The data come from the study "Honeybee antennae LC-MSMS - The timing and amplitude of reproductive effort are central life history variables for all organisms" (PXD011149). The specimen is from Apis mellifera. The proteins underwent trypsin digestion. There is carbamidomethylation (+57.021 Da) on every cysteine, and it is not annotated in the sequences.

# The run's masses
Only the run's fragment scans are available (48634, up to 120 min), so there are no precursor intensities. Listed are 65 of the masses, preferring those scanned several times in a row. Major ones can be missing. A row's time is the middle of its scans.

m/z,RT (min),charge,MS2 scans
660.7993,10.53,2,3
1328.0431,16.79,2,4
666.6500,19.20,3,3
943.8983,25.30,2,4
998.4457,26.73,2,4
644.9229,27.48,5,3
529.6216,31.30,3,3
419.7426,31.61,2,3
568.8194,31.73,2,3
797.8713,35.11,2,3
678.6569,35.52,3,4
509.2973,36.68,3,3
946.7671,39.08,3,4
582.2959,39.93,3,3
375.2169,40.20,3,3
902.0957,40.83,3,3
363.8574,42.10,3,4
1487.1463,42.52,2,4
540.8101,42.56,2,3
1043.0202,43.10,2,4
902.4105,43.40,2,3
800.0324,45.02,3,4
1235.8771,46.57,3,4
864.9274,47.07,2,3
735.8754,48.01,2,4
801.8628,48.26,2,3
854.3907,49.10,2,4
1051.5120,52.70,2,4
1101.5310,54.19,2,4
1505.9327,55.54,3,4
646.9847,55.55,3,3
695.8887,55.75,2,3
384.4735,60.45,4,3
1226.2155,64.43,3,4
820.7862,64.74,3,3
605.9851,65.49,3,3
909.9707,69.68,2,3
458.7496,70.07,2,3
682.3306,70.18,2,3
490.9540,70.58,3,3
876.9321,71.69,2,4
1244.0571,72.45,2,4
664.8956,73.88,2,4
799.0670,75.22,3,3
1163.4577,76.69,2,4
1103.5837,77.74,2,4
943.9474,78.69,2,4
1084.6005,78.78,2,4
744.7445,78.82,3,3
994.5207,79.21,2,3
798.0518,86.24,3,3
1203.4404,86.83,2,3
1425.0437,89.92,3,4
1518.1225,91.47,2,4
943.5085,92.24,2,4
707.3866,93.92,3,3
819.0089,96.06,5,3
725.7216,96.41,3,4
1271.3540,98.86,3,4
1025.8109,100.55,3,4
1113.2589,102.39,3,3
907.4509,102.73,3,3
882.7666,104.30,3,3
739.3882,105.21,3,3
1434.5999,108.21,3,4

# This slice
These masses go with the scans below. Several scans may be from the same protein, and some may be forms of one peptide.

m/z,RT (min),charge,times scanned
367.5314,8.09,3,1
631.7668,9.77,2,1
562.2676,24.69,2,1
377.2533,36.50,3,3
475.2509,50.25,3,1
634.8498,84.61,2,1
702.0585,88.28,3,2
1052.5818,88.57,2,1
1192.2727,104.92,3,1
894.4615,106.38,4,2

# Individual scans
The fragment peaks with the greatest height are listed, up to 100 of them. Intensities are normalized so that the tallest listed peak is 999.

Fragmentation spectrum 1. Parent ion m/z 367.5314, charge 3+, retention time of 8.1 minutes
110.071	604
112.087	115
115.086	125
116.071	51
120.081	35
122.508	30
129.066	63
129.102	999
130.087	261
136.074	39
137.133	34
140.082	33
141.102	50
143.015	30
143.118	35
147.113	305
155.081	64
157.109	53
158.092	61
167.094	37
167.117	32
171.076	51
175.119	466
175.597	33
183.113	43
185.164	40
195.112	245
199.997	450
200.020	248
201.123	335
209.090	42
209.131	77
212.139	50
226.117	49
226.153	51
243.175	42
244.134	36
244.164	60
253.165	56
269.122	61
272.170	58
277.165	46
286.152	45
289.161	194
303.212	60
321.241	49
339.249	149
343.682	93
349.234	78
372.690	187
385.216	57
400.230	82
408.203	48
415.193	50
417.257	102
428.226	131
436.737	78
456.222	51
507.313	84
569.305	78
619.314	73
Peak identities:
ion	m/z
R-NH3 immonium	112.09
y1-H2O	129.10
y1-NH3	130.09
y1	147.11
a2	201.12
y3++	209.13
y2	303.21
b3	385.22
y3-NH3	400.23
y3	417.26
y7-NH3++	428.23
y7++	436.74
int RPSD	456.22
b5	569.31
y5	619.31
Assignment: DLRPSDNRK, 0.99

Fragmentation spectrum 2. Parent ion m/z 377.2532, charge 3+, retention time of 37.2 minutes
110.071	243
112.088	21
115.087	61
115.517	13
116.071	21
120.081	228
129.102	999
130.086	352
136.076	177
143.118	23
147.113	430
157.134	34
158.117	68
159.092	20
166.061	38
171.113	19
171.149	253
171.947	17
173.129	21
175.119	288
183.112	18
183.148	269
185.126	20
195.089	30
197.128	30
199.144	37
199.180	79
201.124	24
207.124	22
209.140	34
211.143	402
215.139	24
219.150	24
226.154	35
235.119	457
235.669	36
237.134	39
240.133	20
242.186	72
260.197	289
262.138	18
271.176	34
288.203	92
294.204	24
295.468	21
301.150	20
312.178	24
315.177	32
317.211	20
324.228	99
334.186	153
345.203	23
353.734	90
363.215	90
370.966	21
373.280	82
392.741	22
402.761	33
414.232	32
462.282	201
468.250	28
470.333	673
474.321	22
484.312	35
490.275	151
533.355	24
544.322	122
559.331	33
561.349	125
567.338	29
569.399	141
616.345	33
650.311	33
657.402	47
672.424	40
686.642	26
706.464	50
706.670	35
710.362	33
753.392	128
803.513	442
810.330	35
Peak identities:
ion	m/z
H immonium	110.07
y1-H2O	129.10
y1-NH3	130.09
y1	147.11
a2	171.15
b2	199.14
y4++	235.67
y2-H2O	242.19
y2	260.20
int PLI	324.23
int PHV	334.19
y6++	353.73
int KPH	363.22
y3	373.28
int VKPH	462.28
y4	470.33
a5	533.36
b5-NH3	544.32
b5	561.35
y5	569.40
y6	706.46
y7	803.51
Assignment: VVKPHVPLIK, 0.99

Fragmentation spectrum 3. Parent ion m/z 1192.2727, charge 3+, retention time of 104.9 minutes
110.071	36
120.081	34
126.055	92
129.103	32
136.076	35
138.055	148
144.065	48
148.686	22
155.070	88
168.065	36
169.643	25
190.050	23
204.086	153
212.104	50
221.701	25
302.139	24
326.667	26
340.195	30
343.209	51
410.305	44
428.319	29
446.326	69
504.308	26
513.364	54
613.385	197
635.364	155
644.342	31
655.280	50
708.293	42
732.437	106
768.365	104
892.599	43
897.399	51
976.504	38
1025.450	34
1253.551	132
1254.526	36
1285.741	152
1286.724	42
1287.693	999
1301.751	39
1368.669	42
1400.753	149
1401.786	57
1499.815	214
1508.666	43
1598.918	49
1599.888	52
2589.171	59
Peak identities:
ion	m/z
H immonium	110.07
Y immonium	136.08
y3	343.21
y11++	644.34
b6	655.28
y6	732.44
b7	768.37
b8	897.40
y8	976.50
b9	1025.45
b11	1253.55
y11	1287.69
y12	1400.75
y13	1499.82
b14	1508.67
y14	1598.92
Assignment: HLDSAMLEQNNPSATGPNVVVLPTIEDLYLPAR, 0.90

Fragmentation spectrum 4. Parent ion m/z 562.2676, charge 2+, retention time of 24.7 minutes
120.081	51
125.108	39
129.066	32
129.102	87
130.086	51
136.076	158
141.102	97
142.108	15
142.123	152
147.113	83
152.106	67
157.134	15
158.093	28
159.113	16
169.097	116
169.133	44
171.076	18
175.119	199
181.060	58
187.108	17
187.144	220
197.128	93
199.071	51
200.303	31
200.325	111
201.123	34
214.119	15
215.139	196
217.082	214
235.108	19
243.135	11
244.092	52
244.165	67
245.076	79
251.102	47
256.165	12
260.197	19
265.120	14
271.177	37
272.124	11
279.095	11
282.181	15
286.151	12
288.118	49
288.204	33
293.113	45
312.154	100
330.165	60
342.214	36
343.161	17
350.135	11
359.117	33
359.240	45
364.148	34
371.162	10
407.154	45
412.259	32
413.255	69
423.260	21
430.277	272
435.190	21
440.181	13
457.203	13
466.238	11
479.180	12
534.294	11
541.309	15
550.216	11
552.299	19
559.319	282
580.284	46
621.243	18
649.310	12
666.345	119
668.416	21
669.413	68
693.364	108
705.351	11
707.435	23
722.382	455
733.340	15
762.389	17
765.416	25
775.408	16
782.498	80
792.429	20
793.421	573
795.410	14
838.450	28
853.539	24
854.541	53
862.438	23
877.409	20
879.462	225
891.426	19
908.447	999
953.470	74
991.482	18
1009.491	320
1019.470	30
Peak identities:
ion	m/z
y1-H2O	129.10
y1-NH3	130.09
Y immonium	136.08
y1	147.11
a2	217.08
b2	245.08
y2	260.20
b3	359.12
y3	423.26
b4-H2O	440.18
y4-H2O	534.29
y4	552.30
y5-NH3	649.31
y5	666.35
y6	765.42
y7-NH3	862.44
y7	879.46
y8-NH3	991.48
Assignment: DENVNEYLK, 0.90

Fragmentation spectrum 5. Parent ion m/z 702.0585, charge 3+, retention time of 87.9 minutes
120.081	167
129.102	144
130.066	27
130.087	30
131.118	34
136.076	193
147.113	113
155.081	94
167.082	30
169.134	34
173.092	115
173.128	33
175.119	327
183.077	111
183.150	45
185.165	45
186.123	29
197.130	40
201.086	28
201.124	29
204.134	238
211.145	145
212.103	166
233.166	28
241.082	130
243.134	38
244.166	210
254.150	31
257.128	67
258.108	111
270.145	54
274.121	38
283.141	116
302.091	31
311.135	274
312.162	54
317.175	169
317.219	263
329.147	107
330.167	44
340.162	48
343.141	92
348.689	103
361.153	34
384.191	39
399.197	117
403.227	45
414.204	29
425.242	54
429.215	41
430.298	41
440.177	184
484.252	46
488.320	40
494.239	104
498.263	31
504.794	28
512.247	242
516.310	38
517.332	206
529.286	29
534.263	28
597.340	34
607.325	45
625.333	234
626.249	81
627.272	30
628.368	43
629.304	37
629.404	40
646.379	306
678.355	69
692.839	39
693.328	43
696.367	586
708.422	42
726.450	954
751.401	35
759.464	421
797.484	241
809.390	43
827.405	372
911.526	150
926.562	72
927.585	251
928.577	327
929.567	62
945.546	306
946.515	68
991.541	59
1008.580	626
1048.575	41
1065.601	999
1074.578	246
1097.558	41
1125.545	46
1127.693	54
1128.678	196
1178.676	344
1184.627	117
Peak identities:
ion	m/z
int GP	155.08
y1	175.12
int PL-CO	183.15
int PL	211.15
int PN	212.10
int PNA	283.14
int GPNA	340.16
b5	384.19
y3	403.23
a7	484.25
b7-H2O	494.24
y9++	504.79
b7	512.25
y4	516.31
b8-H2O	607.33
b8	625.33
y5	629.40
b9-H2O	678.36
b9	696.37
y6	726.45
y7	797.48
b10-H2O	809.39
b10	827.41
y8	911.53
y9-NH3	991.54
y9	1008.58
y10-NH3	1048.58
y10	1065.60
y11	1178.68
Assignment: PTGGAGAIAMVIGPNAPLIIDR, 0.99

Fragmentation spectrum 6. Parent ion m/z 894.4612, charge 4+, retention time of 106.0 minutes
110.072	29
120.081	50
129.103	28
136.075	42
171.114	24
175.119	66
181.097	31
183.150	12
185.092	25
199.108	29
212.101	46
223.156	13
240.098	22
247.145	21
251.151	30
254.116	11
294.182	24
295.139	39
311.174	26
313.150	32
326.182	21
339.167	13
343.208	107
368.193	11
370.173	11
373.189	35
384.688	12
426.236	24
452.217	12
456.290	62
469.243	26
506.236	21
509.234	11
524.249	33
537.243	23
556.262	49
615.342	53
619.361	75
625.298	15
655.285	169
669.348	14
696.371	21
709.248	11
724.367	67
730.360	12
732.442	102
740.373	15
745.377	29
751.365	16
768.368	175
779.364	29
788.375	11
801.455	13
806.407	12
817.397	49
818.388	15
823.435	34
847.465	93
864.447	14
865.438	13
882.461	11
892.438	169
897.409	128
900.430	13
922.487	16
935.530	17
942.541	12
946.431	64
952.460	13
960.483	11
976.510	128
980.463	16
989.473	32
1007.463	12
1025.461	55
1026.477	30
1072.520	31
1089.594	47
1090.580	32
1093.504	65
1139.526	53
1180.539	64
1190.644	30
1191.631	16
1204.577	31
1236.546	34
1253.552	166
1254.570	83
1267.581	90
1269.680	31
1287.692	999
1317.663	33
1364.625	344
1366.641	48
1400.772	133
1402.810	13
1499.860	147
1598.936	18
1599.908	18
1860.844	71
Same neutral mass as scan 3, at another charge. Recurring here: that scan's b9, b11, y3, y6, y8, y11, y12 and y14.
Peak identities:
ion	m/z
H immonium	110.07
Y immonium	136.08
int PT-CO	171.11
y1	175.12
int PT-H2O	181.10
int PS	185.09
int PT	199.11
int NP	212.10
a2	223.16
b2	251.15
y3-NH3	326.18
y3	343.21
int GPNV	368.19
int NPSA	370.17
b7++	384.69
y4	456.29
b5-H2O	506.24
b5	524.25
int PTIED	556.26
y5	619.36
b6	655.29
int PTIEDL	669.35
y6	732.44
a7	740.37
b7	768.37
y7	847.47
b8	897.41
y8	976.51
b19-NH3++	980.46
b9-H2O	1007.46
b9	1025.46
y9	1089.59
b10	1139.53
y10	1190.64
b11-NH3	1236.55
b11	1253.55
y11-H2O	1269.68
y11	1287.69
y12	1400.77
y13	1499.86
y14	1598.94
b18-NH3	1860.84
Assignment: HLDSAMLEQNNPSATGPNVVVLPTIEDLYLPAR, 0.99

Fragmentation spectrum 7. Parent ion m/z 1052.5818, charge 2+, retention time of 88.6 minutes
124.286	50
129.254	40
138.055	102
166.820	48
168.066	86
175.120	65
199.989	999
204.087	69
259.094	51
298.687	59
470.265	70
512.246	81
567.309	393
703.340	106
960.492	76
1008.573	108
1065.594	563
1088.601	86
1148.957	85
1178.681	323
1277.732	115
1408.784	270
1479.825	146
The same neutral mass as scan 5, at another charge. Shared peaks include that scan's b7, y1, y9, y10 and y11.
Peak identities:
ion	m/z
y1	175.12
b7	512.25
y9	1008.57
y10	1065.59
y11	1178.68
y12	1277.73
y13	1408.78
y14	1479.83
Assignment: PTGGAGAIAMVIGPNAPLIIDR, 0.90

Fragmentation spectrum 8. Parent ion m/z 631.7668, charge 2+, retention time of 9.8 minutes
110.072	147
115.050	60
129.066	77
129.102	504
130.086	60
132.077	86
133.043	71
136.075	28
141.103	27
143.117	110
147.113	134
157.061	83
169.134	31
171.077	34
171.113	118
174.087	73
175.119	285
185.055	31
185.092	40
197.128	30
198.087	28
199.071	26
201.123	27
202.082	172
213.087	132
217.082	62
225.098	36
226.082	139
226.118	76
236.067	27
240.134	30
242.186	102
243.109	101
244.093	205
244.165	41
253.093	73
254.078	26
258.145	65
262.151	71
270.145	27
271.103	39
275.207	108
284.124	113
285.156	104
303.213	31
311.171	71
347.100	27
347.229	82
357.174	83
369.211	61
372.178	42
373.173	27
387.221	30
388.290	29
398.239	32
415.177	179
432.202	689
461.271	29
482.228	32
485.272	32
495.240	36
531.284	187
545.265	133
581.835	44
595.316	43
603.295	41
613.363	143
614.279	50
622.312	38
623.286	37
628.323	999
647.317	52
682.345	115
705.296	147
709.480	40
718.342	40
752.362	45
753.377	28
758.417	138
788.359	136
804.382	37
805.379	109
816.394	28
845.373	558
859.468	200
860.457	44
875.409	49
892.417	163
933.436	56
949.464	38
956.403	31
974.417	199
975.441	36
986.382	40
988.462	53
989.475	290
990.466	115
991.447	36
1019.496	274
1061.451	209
Peak identities:
ion	m/z
C(cam) immonium	133.04
a2	174.09
y1	175.12
b2-NH3	185.06
b2	202.08
b3-H2O	271.10
int EGC	347.10
y3-NH3	415.18
y3	432.20
y5	628.32
y6	788.36
y7	845.37
y8-H2O	956.40
y8	974.42
y9	1061.45
Assignment: NSSEGCPVPCR, 0.99
Further peaks fit a co-eluting peptide: AVTPSSATPSGER (2+, m/z 630.32): b2 171.11, b4 369.21, y5 545.27, y8 804.38, y10 988.46

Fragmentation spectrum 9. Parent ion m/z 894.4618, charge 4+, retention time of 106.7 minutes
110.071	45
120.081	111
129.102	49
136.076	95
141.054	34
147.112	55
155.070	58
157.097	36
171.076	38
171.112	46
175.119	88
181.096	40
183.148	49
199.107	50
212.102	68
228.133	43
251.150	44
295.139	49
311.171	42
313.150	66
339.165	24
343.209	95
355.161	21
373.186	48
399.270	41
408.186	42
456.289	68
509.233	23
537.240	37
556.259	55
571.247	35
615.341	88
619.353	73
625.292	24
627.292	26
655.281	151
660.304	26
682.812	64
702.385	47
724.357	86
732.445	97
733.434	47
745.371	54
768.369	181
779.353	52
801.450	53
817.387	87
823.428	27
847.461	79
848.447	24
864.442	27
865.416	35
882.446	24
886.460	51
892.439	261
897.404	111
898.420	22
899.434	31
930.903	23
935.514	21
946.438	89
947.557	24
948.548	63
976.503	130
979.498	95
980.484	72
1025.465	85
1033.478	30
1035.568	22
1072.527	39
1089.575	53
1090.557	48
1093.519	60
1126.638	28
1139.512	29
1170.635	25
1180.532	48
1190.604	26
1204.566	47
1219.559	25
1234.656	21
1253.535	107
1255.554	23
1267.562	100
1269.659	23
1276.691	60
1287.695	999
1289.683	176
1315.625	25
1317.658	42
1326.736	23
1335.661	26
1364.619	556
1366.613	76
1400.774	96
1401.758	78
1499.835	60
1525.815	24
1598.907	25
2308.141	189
The same precursor as scan 6. Shared peaks include that scan's y6, y7, y8, y9, y11, y12, y13 and y14.
Peak identities:
ion	m/z
H immonium	110.07
Y immonium	136.08
y1	175.12
b2	251.15
int PNV	311.17
y3	343.21
y4	456.29
int PTIED	556.26
y5	619.35
b11++	627.29
b6	655.28
y6	732.45
b7	768.37
y7	847.46
b8	897.40
b18-NH3++	930.90
y8	976.50
b9	1025.47
y9	1089.58
b10	1139.51
b11	1253.54
y11-H2O	1269.66
y11	1287.70
y12	1400.77
y13	1499.84
y14	1598.91
Assignment: HLDSAMLEQNNPSATGPNVVVLPTIEDLYLPAR, 0.99

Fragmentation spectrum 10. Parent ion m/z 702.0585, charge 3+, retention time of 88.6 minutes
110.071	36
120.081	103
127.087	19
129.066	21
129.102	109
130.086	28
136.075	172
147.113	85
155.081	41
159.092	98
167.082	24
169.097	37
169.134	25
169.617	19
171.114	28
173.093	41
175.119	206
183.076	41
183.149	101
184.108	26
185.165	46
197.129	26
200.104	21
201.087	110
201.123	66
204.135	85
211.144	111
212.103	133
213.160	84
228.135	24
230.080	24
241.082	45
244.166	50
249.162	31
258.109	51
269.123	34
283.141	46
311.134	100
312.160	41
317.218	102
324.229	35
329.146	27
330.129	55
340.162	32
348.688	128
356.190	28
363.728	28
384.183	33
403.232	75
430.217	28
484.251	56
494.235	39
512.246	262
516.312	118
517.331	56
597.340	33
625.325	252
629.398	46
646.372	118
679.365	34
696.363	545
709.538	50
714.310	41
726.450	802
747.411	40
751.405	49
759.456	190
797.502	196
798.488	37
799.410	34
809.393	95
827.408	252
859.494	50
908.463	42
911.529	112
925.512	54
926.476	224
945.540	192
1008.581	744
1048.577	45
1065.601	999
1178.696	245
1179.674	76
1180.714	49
Same precursor as scan 5. Shared peaks include scan 5's y4, y5, y6, y7, y8, y9, y10 and y11.
Peak identities:
ion	m/z
int GP-CO	127.09
int GA	129.07
int GP	155.08
int AP	169.10
a2	171.11
y1	175.12
int PL-CO	183.15
int PN-CO	184.11
int VI-CO	185.17
int AGA	200.10
int PL	211.14
int PN	212.10
int VI	213.16
a3	228.14
int GPN	269.12
int PNA	283.14
int PLI	324.23
int GPNA	340.16
a5	356.19
y6++	363.73
b5	384.18
y3	403.23
a7	484.25
b7-H2O	494.24
b7	512.25
y4	516.31
b8	625.33
y5	629.40
b9	696.36
y6	726.45
y7	797.50
a10	799.41
b10-H2O	809.39
b10	827.41
b11-H2O	908.46
y8	911.53
b11	926.48
y9	1008.58
y10-NH3	1048.58
y10	1065.60
y11	1178.70
Assignment: PTGGAGAIAMVIGPNAPLIIDR, 0.99

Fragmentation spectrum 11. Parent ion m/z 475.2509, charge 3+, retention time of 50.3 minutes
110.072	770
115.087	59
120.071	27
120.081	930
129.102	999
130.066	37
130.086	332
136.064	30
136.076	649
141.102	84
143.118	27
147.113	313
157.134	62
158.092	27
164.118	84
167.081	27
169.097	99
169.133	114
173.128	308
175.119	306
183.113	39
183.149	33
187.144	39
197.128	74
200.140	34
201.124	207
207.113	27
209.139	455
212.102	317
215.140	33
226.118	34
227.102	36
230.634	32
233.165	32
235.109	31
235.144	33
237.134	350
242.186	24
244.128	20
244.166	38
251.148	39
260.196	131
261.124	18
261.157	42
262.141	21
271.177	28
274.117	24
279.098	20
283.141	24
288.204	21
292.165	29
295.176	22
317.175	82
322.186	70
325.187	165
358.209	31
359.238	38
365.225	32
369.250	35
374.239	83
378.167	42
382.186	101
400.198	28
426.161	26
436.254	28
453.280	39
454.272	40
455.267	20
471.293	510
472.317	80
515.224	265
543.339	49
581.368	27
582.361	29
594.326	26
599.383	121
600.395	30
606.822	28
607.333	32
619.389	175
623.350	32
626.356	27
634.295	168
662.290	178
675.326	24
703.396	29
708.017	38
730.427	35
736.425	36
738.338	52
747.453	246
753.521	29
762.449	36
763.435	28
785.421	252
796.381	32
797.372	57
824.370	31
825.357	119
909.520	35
Peak identities:
ion	m/z
H immonium	110.07
F immonium	120.08
y1-H2O	129.10
y1-NH3	130.09
Y immonium	136.08
y1	147.11
a2	209.14
int PN	212.10
b2	237.13
y2-H2O	242.19
y2	260.20
int YD	279.10
int YK	292.17
int PNL	325.19
y3	374.24
int VYD	378.17
b3-H2O	382.19
b3	400.20
y4-H2O	453.28
y7++	455.27
y4	471.29
b4	515.22
y5-NH3	582.36
y5	599.38
a5	634.30
b5	662.29
y6	762.45
b6	825.36
y7	909.52
Assignment: HVYDFYKPNLK, 0.99

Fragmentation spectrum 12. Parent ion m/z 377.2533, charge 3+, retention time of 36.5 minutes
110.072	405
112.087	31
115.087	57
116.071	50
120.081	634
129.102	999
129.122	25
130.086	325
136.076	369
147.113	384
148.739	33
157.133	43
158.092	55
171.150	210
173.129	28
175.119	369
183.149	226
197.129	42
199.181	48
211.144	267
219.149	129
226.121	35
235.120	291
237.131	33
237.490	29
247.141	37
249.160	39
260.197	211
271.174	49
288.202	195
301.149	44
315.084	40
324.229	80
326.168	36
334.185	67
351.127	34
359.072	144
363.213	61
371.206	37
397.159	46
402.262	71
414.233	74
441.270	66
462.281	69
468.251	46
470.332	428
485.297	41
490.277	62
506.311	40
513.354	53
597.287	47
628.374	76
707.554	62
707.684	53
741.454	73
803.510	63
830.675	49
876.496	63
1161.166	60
The same precursor as scan 2. The peaks in common include scan 2's y1, y2, y4 and y7.
Peak identities:
ion	m/z
H immonium	110.07
y1-H2O	129.10
y1-NH3	130.09
y1	147.11
a2	171.15
y2	260.20
int PLI	324.23
int PHV	334.19
int KPH	363.21
y7++	402.26
int VKPH	462.28
y4	470.33
y7	803.51
Assignment: VVKPHVPLIK, 0.90

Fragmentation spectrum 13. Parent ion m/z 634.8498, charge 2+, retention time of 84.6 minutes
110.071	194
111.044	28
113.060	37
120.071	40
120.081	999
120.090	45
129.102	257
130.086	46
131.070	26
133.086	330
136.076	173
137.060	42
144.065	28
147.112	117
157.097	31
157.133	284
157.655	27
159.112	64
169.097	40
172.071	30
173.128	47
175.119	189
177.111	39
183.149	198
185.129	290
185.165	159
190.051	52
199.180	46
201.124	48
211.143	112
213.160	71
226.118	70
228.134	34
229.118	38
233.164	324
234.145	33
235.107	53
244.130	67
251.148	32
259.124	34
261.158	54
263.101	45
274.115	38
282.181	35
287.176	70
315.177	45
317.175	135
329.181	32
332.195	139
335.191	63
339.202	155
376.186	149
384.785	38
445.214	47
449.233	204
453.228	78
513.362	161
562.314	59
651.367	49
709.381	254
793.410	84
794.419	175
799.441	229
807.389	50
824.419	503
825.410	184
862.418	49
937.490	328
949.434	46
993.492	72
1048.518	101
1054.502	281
Peak identities:
ion	m/z
F immonium	120.08
y1-H2O	129.10
y1-NH3	130.09
y1	147.11
a2	157.13
b2	185.13
y2	234.15
int LNT	329.18
b3	332.20
y3	335.19
int FID	376.19
y4	449.23
y5	562.31
y6	709.38
y7-NH3	807.39
y7	824.42
y8	937.49
Assignment: LAFIDFLNTSK, 0.99

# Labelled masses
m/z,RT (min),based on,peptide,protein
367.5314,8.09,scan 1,DLRPSDNRK,Exosome RNA helicase MTR4 (A0A7M7GCN8)
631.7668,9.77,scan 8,NSSEGCPVPCR,Exosome RNA helicase MTR4 (A0A7M7GCN8)
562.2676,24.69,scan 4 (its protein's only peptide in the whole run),DENVNEYLK,Transmembrane and coiled-coil domains protein 2 isoform X1 (A0A7M7LR53) (rests on one peptide)
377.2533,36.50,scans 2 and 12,VVKPHVPLIK,"28S ribosomal protein S36, mitochondrial (A0A7M7LKM9)"
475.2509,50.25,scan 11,HVYDFYKPNLK,Hydroxymethylglutaryl-CoA synthase (A0A7M7TFI5)
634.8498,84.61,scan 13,LAFIDFLNTSK,Hydroxymethylglutaryl-CoA synthase (A0A7M7TFI5)
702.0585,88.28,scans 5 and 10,PTGGAGAIAMVIGPNAPLIIDR,Hydroxymethylglutaryl-CoA synthase (A0A7M7TFI5)
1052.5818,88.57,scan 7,PTGGAGAIAMVIGPNAPLIIDR,Hydroxymethylglutaryl-CoA synthase (A0A7M7TFI5)
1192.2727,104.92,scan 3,HLDSAMLEQNNPSATGPNVVVLPTIEDLYLPAR,"28S ribosomal protein S36, mitochondrial (A0A7M7LKM9)"
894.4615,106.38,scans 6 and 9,HLDSAMLEQNNPSATGPNVVVLPTIEDLYLPAR,"28S ribosomal protein S36, mitochondrial (A0A7M7LKM9)"

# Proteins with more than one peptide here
- Scans 1 and 8: 2 peptides of Exosome RNA helicase MTR4 (LOC551637, A0A7M7GCN8). These scans cover residues 702-712 and 742-750 of its 1035 residues.
- Scans 2, 3, 6, 9 and 12: 2 peptides of 28S ribosomal protein S36, mitochondrial (LOC725980, A0A7M7LKM9). These scans cover residues 9-18 and 36-68 of its 88 residues.
- Scans 5, 7, 10, 11 and 13: 3 peptides of Hydroxymethylglutaryl-CoA synthase (413763, A0A7M7TFI5). These scans cover residues 159-180, 189-199 and 262-272 of its 453 residues.